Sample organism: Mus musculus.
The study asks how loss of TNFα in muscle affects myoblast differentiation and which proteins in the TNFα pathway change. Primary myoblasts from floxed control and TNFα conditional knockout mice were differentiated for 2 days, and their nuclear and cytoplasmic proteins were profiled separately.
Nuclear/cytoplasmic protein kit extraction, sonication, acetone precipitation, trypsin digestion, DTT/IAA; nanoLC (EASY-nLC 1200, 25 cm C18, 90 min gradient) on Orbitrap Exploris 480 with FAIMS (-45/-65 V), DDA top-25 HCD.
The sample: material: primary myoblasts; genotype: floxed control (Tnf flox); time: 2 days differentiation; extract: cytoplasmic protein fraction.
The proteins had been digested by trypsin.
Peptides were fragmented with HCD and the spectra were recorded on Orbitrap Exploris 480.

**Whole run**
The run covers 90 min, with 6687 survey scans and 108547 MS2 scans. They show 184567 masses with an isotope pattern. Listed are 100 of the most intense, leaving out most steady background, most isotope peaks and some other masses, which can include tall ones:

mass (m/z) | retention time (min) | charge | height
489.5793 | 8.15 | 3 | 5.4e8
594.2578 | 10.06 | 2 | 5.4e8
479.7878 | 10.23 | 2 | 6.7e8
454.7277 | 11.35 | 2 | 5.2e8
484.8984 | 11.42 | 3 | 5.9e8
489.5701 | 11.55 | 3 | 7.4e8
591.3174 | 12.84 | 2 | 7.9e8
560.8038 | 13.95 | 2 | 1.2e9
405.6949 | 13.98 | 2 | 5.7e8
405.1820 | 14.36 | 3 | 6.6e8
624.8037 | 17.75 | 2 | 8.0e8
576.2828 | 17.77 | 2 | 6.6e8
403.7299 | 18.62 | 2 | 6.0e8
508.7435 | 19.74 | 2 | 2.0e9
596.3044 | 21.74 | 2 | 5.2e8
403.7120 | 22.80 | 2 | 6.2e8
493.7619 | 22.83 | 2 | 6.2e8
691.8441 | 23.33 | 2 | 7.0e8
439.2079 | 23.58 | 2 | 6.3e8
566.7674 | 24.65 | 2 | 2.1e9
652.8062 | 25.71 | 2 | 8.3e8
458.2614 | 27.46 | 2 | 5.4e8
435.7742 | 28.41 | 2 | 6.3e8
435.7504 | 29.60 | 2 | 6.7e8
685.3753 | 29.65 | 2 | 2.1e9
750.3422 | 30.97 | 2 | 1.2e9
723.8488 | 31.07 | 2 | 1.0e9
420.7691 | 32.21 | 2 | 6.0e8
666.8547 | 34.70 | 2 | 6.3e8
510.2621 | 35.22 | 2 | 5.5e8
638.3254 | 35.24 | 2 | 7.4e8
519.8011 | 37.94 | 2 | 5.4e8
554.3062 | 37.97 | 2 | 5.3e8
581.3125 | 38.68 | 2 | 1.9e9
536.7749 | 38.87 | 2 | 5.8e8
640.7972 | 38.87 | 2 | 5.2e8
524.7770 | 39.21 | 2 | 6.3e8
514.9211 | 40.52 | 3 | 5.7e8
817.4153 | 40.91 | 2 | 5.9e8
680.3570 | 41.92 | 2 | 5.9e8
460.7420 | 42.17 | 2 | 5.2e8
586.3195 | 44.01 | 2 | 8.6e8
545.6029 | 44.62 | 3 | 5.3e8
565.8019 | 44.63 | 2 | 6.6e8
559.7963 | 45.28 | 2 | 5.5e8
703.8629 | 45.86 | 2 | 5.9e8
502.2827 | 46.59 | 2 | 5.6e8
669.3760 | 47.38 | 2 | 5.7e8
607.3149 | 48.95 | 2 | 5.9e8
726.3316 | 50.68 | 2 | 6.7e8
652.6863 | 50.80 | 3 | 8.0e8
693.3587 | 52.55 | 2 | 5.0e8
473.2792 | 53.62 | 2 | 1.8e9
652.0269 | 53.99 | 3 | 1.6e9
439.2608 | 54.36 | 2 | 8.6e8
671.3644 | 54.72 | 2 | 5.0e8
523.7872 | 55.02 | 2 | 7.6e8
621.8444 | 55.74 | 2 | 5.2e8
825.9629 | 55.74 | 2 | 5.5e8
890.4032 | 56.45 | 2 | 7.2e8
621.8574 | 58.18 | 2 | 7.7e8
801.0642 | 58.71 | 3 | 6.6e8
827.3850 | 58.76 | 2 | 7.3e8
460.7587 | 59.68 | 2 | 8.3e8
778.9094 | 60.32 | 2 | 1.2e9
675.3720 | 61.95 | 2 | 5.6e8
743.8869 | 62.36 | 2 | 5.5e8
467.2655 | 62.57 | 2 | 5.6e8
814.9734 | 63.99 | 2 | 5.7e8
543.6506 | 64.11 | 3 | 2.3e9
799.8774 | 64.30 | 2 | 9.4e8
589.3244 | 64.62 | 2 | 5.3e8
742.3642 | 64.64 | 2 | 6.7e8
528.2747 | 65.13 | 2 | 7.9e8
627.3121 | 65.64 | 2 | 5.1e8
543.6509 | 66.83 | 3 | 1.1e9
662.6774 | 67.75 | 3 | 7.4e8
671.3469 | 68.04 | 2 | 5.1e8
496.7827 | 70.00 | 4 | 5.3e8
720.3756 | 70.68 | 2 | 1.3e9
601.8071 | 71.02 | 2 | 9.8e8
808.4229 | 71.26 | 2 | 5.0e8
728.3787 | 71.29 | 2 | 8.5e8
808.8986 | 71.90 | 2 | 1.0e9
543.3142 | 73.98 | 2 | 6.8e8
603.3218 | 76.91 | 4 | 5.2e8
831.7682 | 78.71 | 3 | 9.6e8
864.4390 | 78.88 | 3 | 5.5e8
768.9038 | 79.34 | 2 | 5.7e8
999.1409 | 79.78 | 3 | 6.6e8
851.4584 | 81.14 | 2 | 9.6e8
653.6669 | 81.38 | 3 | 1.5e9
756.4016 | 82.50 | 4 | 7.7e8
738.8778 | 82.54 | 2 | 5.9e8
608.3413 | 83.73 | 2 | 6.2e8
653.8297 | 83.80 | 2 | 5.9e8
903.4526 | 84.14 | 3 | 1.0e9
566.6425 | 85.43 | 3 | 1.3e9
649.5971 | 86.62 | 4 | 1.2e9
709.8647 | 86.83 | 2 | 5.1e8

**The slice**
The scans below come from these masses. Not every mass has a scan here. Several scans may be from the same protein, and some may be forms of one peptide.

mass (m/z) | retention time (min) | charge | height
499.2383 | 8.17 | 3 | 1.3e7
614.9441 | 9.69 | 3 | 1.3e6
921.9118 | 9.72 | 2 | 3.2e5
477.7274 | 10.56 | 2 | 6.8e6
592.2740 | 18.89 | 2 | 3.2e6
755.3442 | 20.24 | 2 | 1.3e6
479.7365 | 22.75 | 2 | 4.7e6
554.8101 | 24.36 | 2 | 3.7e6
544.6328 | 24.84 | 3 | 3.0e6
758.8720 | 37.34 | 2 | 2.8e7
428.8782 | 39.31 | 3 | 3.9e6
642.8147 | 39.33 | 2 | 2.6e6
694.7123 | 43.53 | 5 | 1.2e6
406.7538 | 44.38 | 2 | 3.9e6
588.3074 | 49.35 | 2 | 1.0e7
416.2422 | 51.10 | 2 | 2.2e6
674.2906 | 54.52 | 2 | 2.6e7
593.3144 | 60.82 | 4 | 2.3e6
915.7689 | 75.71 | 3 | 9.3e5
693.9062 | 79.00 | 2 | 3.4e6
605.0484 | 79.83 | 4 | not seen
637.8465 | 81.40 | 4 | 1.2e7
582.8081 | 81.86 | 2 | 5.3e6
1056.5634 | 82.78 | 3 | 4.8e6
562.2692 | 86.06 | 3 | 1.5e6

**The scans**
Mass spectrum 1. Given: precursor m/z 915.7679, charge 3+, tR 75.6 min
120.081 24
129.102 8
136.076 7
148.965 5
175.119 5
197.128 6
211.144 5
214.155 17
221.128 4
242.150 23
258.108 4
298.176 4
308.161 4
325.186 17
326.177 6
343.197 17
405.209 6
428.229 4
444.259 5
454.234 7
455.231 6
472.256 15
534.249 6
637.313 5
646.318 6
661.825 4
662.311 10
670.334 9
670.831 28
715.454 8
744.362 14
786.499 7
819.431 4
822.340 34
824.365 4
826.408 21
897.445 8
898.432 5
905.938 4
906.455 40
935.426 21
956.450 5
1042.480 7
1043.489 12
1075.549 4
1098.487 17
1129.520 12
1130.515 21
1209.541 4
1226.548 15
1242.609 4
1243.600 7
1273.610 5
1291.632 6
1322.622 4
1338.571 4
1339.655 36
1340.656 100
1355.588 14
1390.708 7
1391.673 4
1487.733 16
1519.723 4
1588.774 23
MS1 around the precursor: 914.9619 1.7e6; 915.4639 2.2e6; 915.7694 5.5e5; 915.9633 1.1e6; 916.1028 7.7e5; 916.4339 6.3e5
Suggested sequence: KVQVFLAEC(cam)DTVEQYIC(cam)QETER
How sure: very high
Source protein: BAG family molecular chaperone regulator 1 (Bag1, Q60739)
Annotated peaks: 175.12 = y1; 405.21 = y3; 534.25 = y4; 662.31 = y5; 822.34 = y6; 935.43 = y7; 1098.49 = y8; 1226.55 = y9; 1355.59 = y10; 715.45 = b6; 786.50 = b7; 1075.55 = b9; 1291.63 = b11; 646.32 = b11++; 1390.71 = b12; 1519.72 = b13; 905.94 = b15++; 1042.48 = b17++; 1338.57 = y10-NH3; 211.14 = b2-NH3; 1273.61 = b11-H2O; 637.31 = b11-H2O++; 120.08 = Imm-F; 136.08 = Imm-Y

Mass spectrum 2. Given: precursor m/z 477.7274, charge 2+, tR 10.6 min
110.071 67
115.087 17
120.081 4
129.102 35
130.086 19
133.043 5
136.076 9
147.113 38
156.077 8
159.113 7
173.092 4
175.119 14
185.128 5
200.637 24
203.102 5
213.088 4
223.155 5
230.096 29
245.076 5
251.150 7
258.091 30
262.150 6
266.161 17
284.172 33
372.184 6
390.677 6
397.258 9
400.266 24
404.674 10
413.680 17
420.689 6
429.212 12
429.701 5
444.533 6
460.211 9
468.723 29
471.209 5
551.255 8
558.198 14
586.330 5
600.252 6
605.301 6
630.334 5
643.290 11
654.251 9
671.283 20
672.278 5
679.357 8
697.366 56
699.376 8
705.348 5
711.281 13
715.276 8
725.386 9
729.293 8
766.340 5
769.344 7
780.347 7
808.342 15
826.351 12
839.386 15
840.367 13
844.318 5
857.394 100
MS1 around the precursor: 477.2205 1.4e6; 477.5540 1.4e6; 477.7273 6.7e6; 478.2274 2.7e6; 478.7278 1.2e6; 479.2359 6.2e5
Suggested sequence: PC(cam)GNELHK
How sure: very high
Source protein: Ras-related protein Rab-31 (Rab31, Q921E2)
Annotated peaks: 147.11 = y1; 284.17 = y2; 397.26 = y3; 697.37 = y6; 857.39 = y7; 258.09 = b2; 558.20 = b5; 671.28 = b6; 808.34 = b7; 404.67 = b7++; 129.10 = y1-H2O; 130.09 = y1-NH3; 266.16 = y2-H2O; 679.36 = y6-H2O; 839.39 = y7-H2O; 840.37 = y7-NH3; 420.69 = y7-NH3++; 654.25 = b6-NH3; 230.10 = a2; 643.29 = a6; 780.35 = a7; 468.72 = parent-H2O++; 223.16 = LH-CO internal; 251.15 = LH internal; 110.07 = Imm-H; 133.04 = Imm-C(cam)

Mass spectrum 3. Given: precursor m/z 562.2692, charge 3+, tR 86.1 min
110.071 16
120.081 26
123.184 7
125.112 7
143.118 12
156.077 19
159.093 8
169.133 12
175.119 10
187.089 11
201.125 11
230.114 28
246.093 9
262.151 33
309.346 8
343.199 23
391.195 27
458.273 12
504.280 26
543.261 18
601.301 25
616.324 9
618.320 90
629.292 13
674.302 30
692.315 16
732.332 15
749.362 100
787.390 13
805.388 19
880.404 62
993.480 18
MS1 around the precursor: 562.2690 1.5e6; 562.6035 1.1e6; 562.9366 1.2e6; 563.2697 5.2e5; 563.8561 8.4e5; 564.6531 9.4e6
Suggested sequence: TQLMSMLMMNLESR
How sure: very high
Source protein: Mitochondrial-processing peptidase subunit alpha (Pmpca, Q9DC61)
Annotated peaks: 175.12 = y1; 262.15 = y2; 391.20 = y3; 504.28 = y4; 618.32 = y5; 749.36 = y6; 880.40 = y7; 993.48 = y8; 230.11 = b2; 343.20 = b3; 692.32 = b6; 601.30 = y5-NH3; 732.33 = y6-NH3; 543.26 = b5-H2O; 674.30 = b6-H2O; 787.39 = b7-H2O; 246.09 = MN internal

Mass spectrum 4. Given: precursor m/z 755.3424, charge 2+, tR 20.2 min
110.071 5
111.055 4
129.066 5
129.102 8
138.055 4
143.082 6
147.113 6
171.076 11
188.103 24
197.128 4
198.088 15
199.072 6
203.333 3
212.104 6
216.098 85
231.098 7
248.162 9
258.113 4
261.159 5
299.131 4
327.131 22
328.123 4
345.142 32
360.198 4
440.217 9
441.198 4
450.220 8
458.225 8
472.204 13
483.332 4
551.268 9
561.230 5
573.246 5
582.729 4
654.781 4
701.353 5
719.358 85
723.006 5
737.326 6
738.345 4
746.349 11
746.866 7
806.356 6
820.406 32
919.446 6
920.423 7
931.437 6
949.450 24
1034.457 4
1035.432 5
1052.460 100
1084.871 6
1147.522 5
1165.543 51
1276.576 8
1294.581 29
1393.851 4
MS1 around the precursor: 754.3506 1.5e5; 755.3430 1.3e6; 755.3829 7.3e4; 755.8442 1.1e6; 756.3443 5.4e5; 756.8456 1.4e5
Suggested sequence: NTELCETPATSDTK
How sure: very high
Source protein: a variant or close relative of UBX domain-containing protein 4 (Ubxn4, Q8VCH8)
Annotated peaks: 147.11 = y1; 248.16 = y2; 450.22 = y4; 551.27 = y5; 719.36 = y7; 820.41 = y8; 949.45 = y9; 1052.46 = y10; 1165.54 = y11; 1294.58 = y12; 216.10 = b2; 345.14 = b3; 458.23 = b4; 561.23 = b5; 129.10 = y1-H2O; 701.35 = y7-H2O; 931.44 = y9-H2O; 1034.46 = y10-H2O; 1035.43 = y10-NH3; 1147.52 = y11-H2O; 1276.58 = y12-H2O; 198.09 = b2-H2O; 199.07 = b2-NH3; 327.13 = b3-H2O; 440.22 = b4-H2O; 441.20 = b4-NH3; 188.10 = a2; 231.10 = TE internal; 472.20 = PATSD internal

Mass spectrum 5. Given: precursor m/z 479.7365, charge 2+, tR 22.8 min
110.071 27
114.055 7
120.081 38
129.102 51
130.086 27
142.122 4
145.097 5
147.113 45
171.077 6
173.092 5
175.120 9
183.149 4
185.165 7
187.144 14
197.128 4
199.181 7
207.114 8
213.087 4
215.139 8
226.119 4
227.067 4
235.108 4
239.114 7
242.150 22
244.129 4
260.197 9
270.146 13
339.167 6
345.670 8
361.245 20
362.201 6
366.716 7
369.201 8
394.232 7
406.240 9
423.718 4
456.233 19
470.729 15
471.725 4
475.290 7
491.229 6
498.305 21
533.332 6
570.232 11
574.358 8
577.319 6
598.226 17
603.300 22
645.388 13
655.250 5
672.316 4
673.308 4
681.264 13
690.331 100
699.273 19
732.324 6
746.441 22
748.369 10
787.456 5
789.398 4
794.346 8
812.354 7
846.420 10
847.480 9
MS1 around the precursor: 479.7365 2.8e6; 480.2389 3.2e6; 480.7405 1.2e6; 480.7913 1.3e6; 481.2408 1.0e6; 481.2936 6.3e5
Suggested sequence: (pyro)-QDSFHTLK
How sure: very high
Source protein: Ras-related protein Rab-31 (Rab31, Q921E2)
Annotated peaks: 147.11 = y1; 260.20 = y2; 361.25 = y3; 498.31 = y4; 227.07 = b2; 598.23 = b5; 699.27 = b6; 812.35 = b7; 129.10 = y1-H2O; 130.09 = y1-NH3; 681.26 = b6-H2O; 794.35 = b7-H2O; 570.23 = a5; 470.73 = parent-H2O++; 110.07 = Imm-H; 120.08 = Imm-F

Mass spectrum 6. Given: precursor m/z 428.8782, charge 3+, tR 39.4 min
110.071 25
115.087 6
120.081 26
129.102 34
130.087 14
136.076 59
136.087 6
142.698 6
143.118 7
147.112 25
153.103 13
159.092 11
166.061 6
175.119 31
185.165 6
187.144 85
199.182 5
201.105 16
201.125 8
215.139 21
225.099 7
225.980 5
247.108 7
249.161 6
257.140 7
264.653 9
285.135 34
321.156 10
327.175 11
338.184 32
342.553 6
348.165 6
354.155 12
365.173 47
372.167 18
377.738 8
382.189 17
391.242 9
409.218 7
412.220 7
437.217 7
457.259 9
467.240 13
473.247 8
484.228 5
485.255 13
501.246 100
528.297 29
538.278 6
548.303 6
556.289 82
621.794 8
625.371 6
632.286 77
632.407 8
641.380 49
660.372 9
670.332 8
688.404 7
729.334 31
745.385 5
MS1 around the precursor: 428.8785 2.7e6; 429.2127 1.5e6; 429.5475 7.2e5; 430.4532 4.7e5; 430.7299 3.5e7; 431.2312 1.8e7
Suggested sequence: FHSLAPMYYR
How sure: very high
Source protein: Ras-related protein Rab-31 (Rab31, Q921E2)
Annotated peaks: 175.12 = y1; 338.18 = y2; 501.25 = y3; 632.29 = y4; 729.33 = y5; 365.17 = y5++; 285.14 = b2; 372.17 = b3; 485.26 = b4; 556.29 = b5; 327.18 = b6++; 321.16 = y2-NH3; 354.16 = b3-H2O; 467.24 = b4-H2O; 538.28 = b5-H2O; 257.14 = a2; 457.26 = a4; 201.13 = SL internal; 225.10 = HS internal; 409.22 = HSLA internal; 110.07 = Imm-H; 120.08 = Imm-F; 136.08 = Imm-Y

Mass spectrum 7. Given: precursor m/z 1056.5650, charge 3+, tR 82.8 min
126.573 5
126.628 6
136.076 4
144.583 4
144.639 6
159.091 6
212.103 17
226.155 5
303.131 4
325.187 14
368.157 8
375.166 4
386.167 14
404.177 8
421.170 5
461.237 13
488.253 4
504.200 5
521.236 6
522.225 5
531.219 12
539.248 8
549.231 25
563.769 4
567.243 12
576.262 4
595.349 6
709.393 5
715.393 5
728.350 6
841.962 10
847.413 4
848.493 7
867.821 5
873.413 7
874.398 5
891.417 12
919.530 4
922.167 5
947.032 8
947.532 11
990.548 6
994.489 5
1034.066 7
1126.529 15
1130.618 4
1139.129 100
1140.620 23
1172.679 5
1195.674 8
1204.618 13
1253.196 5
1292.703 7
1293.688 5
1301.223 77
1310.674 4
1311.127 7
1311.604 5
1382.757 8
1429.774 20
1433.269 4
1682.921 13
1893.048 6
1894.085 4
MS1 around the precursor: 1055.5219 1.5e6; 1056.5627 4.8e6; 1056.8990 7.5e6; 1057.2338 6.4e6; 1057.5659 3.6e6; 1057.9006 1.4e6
Suggested sequence: SSGATYPNIPLSSPLPGVPKPIFATVDGQEK
How sure: very high
Source protein: Mitochondrial-processing peptidase subunit alpha (Pmpca, Q9DC61)
Annotated peaks: 461.24 = y4; 576.26 = y5; 847.41 = y8; 994.49 = y9; 1204.62 = y11; 1429.77 = y13; 715.39 = y13++; 1682.92 = y16; 841.96 = y16++; 1893.05 = y18; 947.03 = y18++; 990.55 = y19++; 1034.07 = y20++; 1139.13 = y22++; 1195.67 = y23++; 1301.22 = y25++; 1433.27 = y27++; 303.13 = b4; 404.18 = b5; 567.24 = b6; 891.42 = b9; 1382.76 = b28++; 1130.62 = y22-NH3++; 1292.70 = y25-NH3++; 386.17 = b5-H2O; 549.23 = b6-H2O; 873.41 = b9-H2O; 874.40 = b9-NH3; 539.25 = a6; 212.10 = PN internal; 226.16 = PK internal; 325.19 = PNI internal; 375.17 = YPN internal; 488.25 = YPNI internal; 595.35 = PLSSPL internal; 136.08 = Imm-Y; 947.53 = y18++ iso1

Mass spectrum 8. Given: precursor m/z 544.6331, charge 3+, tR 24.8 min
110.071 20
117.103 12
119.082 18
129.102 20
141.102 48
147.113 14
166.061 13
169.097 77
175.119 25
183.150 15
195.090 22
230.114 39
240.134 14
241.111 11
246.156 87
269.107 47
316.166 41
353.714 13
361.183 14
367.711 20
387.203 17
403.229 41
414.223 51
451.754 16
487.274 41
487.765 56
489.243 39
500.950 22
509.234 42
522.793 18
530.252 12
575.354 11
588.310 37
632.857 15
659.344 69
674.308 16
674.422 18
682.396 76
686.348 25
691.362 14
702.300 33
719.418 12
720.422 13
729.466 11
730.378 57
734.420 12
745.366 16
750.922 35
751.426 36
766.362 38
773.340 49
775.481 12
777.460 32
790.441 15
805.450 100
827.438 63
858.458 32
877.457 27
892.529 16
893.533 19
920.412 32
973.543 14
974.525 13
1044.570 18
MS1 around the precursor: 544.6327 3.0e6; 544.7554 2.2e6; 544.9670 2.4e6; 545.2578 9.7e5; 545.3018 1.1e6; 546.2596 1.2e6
Suggested sequence: MHVRPLAPAAVQDAR
How sure: very high
Source protein: Acetylcholine receptor subunit gamma (Chrng, P04760)
Annotated peaks: 175.12 = y1; 246.16 = y2; 361.18 = y3; 489.24 = y4; 588.31 = y5; 659.34 = y6; 730.38 = y7; 827.44 = y8; 414.22 = y8++; 632.86 = y12++; 682.40 = y13++; 750.92 = y14++; 500.95 = y14+++; 269.11 = b2; 734.42 = b6; 367.71 = b6++; 805.45 = b7; 403.23 = b7++; 451.75 = b8++; 973.54 = b9; 487.27 = b9++; 1044.57 = b10; 522.79 = b10++; 241.11 = a2; 777.46 = a7; 141.10 = AP-CO internal; 169.10 = AP internal; 240.13 = APA internal; 110.07 = Imm-H; 751.43 = y14++ iso1

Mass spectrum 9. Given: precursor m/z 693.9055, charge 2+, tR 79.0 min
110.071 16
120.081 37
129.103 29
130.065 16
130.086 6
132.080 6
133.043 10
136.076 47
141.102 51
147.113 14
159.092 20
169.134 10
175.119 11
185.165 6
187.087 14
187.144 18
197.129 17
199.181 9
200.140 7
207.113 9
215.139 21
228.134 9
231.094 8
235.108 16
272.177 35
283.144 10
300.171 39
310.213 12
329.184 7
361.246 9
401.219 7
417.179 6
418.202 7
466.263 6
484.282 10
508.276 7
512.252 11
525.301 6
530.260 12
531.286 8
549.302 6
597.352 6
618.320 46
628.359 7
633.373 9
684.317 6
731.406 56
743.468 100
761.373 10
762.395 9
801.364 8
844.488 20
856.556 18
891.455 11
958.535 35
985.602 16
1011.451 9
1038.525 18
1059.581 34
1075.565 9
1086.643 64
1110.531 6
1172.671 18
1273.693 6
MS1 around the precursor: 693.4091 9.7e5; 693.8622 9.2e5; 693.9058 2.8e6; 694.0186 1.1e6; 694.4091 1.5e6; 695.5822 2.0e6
Suggested sequence: LTLTNLISLNER
How sure: very high
Source protein: Acetylcholine receptor subunit gamma (Chrng, P04760)
Annotated peaks: 175.12 = y1; 418.20 = y3; 531.29 = y4; 618.32 = y5; 731.41 = y6; 844.49 = y7; 958.54 = y8; 1059.58 = y9; 1172.67 = y10; 215.14 = b2; 628.36 = y11-H2O++; 197.13 = b2-H2O; 310.21 = b3-H2O; 525.30 = b5-H2O; 187.14 = a2; 329.18 = LTN internal

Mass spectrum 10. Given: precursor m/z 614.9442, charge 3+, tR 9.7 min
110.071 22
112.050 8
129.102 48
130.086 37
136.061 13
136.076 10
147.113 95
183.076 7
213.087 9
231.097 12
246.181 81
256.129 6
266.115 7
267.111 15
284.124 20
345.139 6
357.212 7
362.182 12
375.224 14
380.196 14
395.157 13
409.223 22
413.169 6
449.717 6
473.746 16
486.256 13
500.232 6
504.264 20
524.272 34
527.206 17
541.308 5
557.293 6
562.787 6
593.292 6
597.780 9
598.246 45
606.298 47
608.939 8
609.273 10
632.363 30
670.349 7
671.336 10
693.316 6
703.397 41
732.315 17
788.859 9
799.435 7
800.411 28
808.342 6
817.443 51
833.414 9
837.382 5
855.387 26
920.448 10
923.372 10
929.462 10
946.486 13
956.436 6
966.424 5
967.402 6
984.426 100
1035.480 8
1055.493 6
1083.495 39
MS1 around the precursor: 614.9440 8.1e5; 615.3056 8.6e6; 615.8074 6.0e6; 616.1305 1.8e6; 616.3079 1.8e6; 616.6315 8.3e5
Suggested sequence: HELPTDDDSYEEHKK
How sure: very high
Source protein: E3 ubiquitin-protein ligase RNF181 (Rnf181, Q9CY62)
Annotated peaks: 147.11 = y1; 541.31 = y4; 670.35 = y5; 833.41 = y6; 920.45 = y7; 1035.48 = y8; 732.32 = y12++; 788.86 = y13++; 267.11 = b2; 380.20 = b3; 693.32 = b6; 808.34 = b7; 923.37 = b8; 129.10 = y1-H2O; 130.09 = y1-NH3; 362.18 = b3-H2O; 608.94 = parent-H2O+++; 609.27 = parent-NH3+++; 110.07 = Imm-H; 136.08 = Imm-Y

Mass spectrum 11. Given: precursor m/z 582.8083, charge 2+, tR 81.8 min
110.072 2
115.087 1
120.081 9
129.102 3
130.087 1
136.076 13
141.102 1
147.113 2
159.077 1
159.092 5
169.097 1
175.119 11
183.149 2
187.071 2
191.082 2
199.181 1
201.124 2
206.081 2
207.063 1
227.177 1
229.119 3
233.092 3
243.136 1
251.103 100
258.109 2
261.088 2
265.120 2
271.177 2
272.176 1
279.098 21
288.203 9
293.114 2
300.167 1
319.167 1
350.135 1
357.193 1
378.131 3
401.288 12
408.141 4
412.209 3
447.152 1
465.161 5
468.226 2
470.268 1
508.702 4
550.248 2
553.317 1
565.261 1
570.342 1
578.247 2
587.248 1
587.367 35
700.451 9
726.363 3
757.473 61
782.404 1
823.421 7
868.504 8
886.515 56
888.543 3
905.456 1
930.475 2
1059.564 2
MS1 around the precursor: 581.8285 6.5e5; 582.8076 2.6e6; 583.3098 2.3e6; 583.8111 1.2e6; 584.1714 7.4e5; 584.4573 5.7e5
Suggested sequence: DYEGLWILR
How sure: very high
Source protein: Acetylcholine receptor subunit gamma (Chrng, P04760)
Annotated peaks: 175.12 = y1; 288.20 = y2; 401.29 = y3; 587.37 = y4; 700.45 = y5; 757.47 = y6; 886.52 = y7; 279.10 = b2; 408.14 = b3; 465.16 = b4; 578.25 = b5; 271.18 = y2-NH3; 570.34 = y4-NH3; 868.50 = y7-H2O; 261.09 = b2-H2O; 447.15 = b4-H2O; 251.10 = a2; 550.25 = a5; 159.08 = EG-CO internal; 187.07 = EG internal; 199.18 = IL-CO internal; 227.18 = IL internal; 265.12 = YE-CO internal; 293.11 = YE internal; 350.14 = YEG internal; 357.19 = GLW internal; 136.08 = Imm-Y; 159.09 = Imm-W

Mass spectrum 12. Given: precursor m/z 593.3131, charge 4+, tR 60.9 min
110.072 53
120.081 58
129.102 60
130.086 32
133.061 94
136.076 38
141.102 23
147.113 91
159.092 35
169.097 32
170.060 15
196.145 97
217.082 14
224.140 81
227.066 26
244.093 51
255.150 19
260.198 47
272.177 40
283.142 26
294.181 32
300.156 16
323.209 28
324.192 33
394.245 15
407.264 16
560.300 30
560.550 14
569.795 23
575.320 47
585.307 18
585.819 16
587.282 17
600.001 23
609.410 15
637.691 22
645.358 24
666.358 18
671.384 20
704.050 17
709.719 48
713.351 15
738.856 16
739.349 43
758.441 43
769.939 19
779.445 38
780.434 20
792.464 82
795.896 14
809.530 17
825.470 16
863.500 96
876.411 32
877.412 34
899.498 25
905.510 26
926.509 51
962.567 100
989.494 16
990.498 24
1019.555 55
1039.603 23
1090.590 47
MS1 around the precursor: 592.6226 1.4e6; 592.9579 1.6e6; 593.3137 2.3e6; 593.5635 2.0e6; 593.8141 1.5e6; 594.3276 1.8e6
Suggested sequence: DQDTLMQHGIHDGLTVHLVIK
How sure: high
Source protein: Ubiquilin-2 (Ubqln2, Q9QZM0)
Annotated peaks: 147.11 = y1; 260.20 = y2; 609.41 = y5; 809.53 = y7; 769.94 = y14++; 899.50 = y16++; 600.00 = y16+++; 637.69 = y17+++; 671.38 = y18+++; 709.72 = y19+++; 244.09 = b2; 129.10 = y1-H2O; 130.09 = y1-NH3; 825.47 = y15-NH3++; 227.07 = b2-NH3; 110.07 = Imm-H

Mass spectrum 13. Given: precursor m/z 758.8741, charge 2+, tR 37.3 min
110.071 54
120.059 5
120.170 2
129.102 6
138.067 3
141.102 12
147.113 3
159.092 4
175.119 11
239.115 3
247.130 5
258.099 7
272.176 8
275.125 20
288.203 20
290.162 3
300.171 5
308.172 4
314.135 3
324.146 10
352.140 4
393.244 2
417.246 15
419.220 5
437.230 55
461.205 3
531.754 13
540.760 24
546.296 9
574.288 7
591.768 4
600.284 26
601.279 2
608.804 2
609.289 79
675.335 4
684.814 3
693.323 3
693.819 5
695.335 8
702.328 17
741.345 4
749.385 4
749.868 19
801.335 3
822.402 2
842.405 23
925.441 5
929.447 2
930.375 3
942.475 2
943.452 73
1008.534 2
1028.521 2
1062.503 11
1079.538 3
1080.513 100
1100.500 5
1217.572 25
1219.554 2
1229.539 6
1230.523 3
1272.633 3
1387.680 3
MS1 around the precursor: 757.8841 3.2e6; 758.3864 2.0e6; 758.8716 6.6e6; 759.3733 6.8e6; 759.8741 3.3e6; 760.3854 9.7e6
Suggested sequence: no confident match

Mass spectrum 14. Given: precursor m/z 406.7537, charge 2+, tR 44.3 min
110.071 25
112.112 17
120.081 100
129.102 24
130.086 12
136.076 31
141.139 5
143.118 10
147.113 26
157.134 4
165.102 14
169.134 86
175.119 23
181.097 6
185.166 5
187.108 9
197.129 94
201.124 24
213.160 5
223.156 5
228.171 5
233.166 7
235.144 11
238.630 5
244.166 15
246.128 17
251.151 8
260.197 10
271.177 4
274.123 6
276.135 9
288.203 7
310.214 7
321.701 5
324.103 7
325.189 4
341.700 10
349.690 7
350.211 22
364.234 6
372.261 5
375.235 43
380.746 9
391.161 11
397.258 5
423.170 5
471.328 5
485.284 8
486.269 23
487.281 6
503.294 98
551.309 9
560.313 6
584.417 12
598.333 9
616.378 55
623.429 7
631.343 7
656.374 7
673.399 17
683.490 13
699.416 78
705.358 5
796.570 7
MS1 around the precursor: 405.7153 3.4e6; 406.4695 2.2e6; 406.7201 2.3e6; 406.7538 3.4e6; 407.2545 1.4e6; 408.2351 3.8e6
Suggested sequence: (+26)-LGLQSLR
How sure: high
Source protein: ADP-ribosylation factor 4 (Arf4, P61750)
Annotated peaks: 175.12 = y1; 288.20 = y2; 375.24 = y3; 503.29 = y4; 616.38 = y5; 673.40 = y6; 197.13 = b2; 310.21 = b3; 271.18 = y2-NH3; 485.28 = y4-H2O; 486.27 = y4-NH3; 656.37 = y6-NH3; 112.11 = a1; 169.13 = a2; 201.12 = SL internal

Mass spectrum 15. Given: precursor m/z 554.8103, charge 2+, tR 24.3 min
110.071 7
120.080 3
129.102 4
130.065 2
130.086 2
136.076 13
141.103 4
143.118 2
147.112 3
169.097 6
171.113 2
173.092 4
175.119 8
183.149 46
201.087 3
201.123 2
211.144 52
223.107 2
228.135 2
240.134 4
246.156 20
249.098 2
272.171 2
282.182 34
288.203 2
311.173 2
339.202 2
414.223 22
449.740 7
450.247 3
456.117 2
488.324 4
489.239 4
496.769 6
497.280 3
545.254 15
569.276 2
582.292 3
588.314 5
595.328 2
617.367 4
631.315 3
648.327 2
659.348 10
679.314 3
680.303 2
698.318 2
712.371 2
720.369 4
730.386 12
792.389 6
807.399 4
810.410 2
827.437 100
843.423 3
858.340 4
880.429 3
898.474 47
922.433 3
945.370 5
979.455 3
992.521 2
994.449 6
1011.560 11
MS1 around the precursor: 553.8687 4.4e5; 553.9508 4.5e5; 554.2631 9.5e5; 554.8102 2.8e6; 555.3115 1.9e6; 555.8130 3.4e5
Compared with scan 8, this peptide measures about 523.27 Da lighter. Recurring here: that scan's y1, y2, y4, y5, y6, y7, y8 and y8++. Shifted by that mass: that scan's b6 to 211.14 (b2 here), b7 to 282.18 (b3 here).
Suggested sequence: PLAPAAVQDAR
How sure: very high
Source protein: Acetylcholine receptor subunit gamma (Chrng, P04760)
Annotated peaks: 175.12 = y1; 246.16 = y2; 489.24 = y4; 588.31 = y5; 659.35 = y6; 730.39 = y7; 827.44 = y8; 414.22 = y8++; 898.47 = y9; 449.74 = y9++; 1011.56 = y10; 211.14 = b2; 282.18 = b3; 712.37 = y7-H2O; 810.41 = y8-NH3; 497.28 = y10-H2O++; 183.15 = a2; 141.10 = AP-CO internal; 143.12 = AV-CO internal; 169.10 = AP internal; 171.11 = AV internal; 228.14 = VQ internal; 240.13 = APA internal; 311.17 = APAA internal; 339.20 = PAAV internal; 582.29 = PAAVQD internal

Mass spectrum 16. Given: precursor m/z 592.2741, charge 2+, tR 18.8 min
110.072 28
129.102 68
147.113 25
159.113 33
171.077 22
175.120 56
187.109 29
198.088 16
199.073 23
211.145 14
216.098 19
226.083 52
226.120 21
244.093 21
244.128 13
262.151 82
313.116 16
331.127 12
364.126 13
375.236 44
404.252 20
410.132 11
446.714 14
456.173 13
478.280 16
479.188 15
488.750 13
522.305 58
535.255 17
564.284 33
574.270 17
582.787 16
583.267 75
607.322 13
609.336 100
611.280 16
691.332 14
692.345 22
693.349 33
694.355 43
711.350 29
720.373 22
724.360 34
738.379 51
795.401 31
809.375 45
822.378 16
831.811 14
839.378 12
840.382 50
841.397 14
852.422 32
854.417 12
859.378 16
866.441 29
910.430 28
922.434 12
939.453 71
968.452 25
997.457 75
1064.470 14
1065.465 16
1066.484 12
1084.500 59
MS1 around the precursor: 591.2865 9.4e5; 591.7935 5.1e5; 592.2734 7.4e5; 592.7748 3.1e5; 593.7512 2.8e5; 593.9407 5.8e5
Suggested sequence: QSQEFC(cam)GSLK
How sure: very high
Source protein: Acetylcholine receptor subunit gamma (Chrng, P04760)
Annotated peaks: 147.11 = y1; 404.25 = y4; 564.28 = y5; 711.35 = y6; 968.45 = y8; 216.10 = b2; 129.10 = y1-H2O; 822.38 = y7-H2O; 198.09 = b2-H2O; 199.07 = b2-NH3; 456.17 = b4-NH3; 583.27 = parent-H2O++
Likely also present: ENSNESFISR (2+, m/z 591.77): 175.12 = y1; 244.09 = b2; 262.15 = y2; 331.13 = b3; 375.24 = y3; 522.31 = y4; 609.34 = y5; 738.38 = y6; 852.42 = y7; 939.45 = y8

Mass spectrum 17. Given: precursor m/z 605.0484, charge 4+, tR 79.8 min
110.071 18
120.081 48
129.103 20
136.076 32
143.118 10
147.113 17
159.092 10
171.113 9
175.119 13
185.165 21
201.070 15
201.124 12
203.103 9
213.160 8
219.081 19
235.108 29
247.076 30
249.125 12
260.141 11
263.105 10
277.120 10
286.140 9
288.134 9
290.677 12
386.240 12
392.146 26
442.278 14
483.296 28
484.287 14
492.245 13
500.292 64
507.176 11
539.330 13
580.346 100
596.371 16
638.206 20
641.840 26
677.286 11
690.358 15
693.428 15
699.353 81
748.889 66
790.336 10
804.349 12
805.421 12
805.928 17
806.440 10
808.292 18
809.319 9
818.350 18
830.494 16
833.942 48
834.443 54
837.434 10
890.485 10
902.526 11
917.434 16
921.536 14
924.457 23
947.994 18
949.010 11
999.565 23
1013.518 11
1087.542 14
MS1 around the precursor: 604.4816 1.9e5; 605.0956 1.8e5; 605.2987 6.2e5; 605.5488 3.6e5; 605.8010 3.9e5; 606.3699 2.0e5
Suggested sequence: MDFEDLGLVDWEHHLPPPAAK
How sure: very high
Source protein: E3 ubiquitin-protein ligase RNF181 (Rnf181, Q9CY62)
Annotated peaks: 147.11 = y1; 386.24 = y4; 483.30 = y5; 580.35 = y6; 290.68 = y6++; 693.43 = y7; 830.49 = y8; 484.29 = y9++; 641.84 = y11++; 699.35 = y12++; 748.89 = y13++; 805.42 = y14++; 833.94 = y15++; 890.49 = y16++; 947.99 = y17++; 247.08 = b2; 638.21 = b5; 129.10 = y1-H2O; 201.12 = y2-NH3; 690.36 = y12-H2O++; 219.08 = a2; 143.12 = LG-CO internal; 171.11 = LG internal; 185.17 = LV-CO internal; 213.16 = LV internal; 235.11 = DF-CO internal; 249.13 = FE-CO internal; 263.11 = DF internal; 277.12 = FE internal; 286.14 = DLG internal; 392.15 = DFE internal; 507.18 = DFED internal; 110.07 = Imm-H; 120.08 = Imm-F; 159.09 = Imm-W; 805.93 = y14++ iso1; 834.44 = y15++ iso1

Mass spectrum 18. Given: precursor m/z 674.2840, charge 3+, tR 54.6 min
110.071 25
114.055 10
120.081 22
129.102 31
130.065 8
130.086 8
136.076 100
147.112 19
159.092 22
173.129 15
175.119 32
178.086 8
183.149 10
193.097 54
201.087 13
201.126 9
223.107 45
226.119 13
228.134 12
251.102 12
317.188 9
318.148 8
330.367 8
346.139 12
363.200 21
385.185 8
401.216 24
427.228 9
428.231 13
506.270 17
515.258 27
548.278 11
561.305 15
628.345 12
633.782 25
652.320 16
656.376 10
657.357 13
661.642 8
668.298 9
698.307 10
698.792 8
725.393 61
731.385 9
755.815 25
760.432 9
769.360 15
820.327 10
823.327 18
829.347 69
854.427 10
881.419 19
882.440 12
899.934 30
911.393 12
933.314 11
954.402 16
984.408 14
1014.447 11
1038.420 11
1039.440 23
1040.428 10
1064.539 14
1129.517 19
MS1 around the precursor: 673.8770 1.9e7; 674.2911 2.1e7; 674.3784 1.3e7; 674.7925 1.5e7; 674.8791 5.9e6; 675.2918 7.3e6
Suggested sequence: (ac)-ASYFDEHDC(cam)EPLNPER
How sure: very high
Source protein: E3 ubiquitin-protein ligase RNF181 (Rnf181, Q9CY62)
Annotated peaks: 175.12 = y1; 401.22 = y3; 515.26 = y4; 628.35 = y5; 725.39 = y6; 363.20 = y6++; 854.43 = y7; 633.78 = y10++; 698.31 = y11++; 755.82 = y12++; 829.35 = y13++; 954.40 = y15++; 114.06 = b1; 201.09 = b2; 346.14 = b3-H2O; 223.11 = SY-CO internal; 228.13 = LN internal; 251.10 = SY internal; 110.07 = Imm-H; 120.08 = Imm-F; 136.08 = Imm-Y

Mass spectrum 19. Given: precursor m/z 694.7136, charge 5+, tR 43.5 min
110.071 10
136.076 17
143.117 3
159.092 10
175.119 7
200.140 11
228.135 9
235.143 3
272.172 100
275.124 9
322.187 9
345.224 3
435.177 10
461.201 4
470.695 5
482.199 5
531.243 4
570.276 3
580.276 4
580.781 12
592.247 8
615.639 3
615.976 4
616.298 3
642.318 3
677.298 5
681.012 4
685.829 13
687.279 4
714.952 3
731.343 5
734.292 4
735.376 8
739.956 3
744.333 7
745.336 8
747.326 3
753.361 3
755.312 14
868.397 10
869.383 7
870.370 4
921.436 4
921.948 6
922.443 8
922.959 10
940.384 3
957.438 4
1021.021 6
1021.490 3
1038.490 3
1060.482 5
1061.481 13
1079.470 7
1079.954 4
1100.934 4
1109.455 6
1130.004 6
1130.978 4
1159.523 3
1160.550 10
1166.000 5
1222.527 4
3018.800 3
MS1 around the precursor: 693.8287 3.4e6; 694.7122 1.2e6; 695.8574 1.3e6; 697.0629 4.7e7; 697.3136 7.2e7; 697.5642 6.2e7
Suggested sequence: HHWMYNATSYHHSYEDTGLLC(cam)IHASADPR
How sure: very high
Source protein: Mitochondrial-processing peptidase subunit alpha (Pmpca, Q9DC61)
Annotated peaks: 175.12 = y1; 272.17 = y2; 616.30 = y6; 753.36 = y7; 570.28 = y10++; 1021.49 = y18++; 275.12 = b2; 461.20 = b3; 592.25 = b4; 755.31 = b5; 435.18 = b6++; 940.38 = b7; 470.70 = b7++; 687.28 = b16+++; 1109.46 = b18++; 739.96 = b18+++; 1166.00 = b19++; 1222.53 = b20++; 1100.93 = b18-NH3++; 322.19 = IHA internal; 110.07 = Imm-H; 136.08 = Imm-Y; 159.09 = Imm-W

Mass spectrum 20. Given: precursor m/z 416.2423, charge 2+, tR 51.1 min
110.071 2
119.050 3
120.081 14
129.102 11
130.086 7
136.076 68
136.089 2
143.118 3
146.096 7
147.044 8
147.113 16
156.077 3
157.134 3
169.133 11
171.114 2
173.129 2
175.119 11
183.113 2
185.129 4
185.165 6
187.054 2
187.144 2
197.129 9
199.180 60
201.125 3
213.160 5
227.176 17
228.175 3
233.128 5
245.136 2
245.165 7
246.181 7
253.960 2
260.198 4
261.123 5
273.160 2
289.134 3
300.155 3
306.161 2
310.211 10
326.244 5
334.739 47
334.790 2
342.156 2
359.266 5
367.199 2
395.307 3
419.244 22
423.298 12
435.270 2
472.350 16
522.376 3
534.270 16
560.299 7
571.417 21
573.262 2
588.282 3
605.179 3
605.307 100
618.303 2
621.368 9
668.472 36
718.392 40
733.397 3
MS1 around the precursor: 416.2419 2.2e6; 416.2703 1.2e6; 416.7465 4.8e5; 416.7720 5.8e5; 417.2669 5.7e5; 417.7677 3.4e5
Suggested sequence: LLADLMR
How sure: very high
Source protein: Acetylcholine receptor subunit gamma (Chrng, P04760)
Annotated peaks: 175.12 = y1; 306.16 = y2; 419.24 = y3; 534.27 = y4; 605.31 = y5; 718.39 = y6; 227.18 = b2; 289.13 = y2-NH3; 588.28 = y5-NH3; 199.18 = a2; 300.16 = LAD internal

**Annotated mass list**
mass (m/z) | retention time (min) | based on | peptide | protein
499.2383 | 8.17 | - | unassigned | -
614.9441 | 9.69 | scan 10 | HELPTDDDSYEEHKK | Rnf181
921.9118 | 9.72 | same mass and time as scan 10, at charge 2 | HELPTDDDSYEEHKK | Rnf181
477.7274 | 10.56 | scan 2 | PC(cam)GNELHK | Rab31
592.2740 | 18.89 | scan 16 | QSQEFC(cam)GSLK | Chrng
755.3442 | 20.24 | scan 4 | NTELCETPATSDTK | a variant or close relative of Ubxn4
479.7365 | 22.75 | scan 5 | (pyro)-QDSFHTLK | Rab31
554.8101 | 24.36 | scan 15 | PLAPAAVQDAR | Chrng
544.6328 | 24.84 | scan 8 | MHVRPLAPAAVQDAR | Chrng
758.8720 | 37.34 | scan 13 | unassigned | -
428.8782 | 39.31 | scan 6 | FHSLAPMYYR | Rab31
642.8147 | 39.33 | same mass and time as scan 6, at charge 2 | FHSLAPMYYR | Rab31
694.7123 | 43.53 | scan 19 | HHWMYNATSYHHSYEDTGLLC(cam)IHASADPR | Pmpca
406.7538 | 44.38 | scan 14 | (+26)-LGLQSLR | Arf4
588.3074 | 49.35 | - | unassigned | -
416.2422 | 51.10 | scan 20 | LLADLMR | Chrng
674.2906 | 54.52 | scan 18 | (ac)-ASYFDEHDC(cam)EPLNPER | Rnf181
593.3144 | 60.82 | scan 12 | DQDTLMQHGIHDGLTVHLVIK | Ubqln2
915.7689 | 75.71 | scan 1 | KVQVFLAEC(cam)DTVEQYIC(cam)QETER | Bag1
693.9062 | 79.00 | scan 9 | LTLTNLISLNER | Chrng
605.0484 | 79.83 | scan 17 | MDFEDLGLVDWEHHLPPPAAK | Rnf181
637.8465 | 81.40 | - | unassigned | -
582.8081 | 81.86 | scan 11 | DYEGLWILR | Chrng
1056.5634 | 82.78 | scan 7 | SSGATYPNIPLSSPLPGVPKPIFATVDGQEK | Pmpca
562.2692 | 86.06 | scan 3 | TQLMSMLMMNLESR | Pmpca

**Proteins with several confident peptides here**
- Scans 2, 5 and 6: 3 peptides of Ras-related protein Rab-31 (Rab31, Q921E2). These scans cover residues 49-56, 68-77 and 91-98 of its 195 residues.
- Scans 3, 7 and 19: 3 peptides of Mitochondrial-processing peptidase subunit alpha (Pmpca, Q9DC61). These scans cover residues 33-63, 370-398 and 428-441 of its 524 residues.
- Scans 8, 9, 11, 15, 16 and 20: 6 peptides of Acetylcholine receptor subunit gamma (Chrng, P04760). These scans cover residues 29-35, 57-68, 93-101, 357-371 and 425-434 of its 519 residues.
- Scans 10, 17 and 18: 3 peptides of E3 ubiquitin-protein ligase RNF181 (Rnf181, Q9CY62). These scans cover residues 2-17, 48-68 and 130-144 of its 165 residues.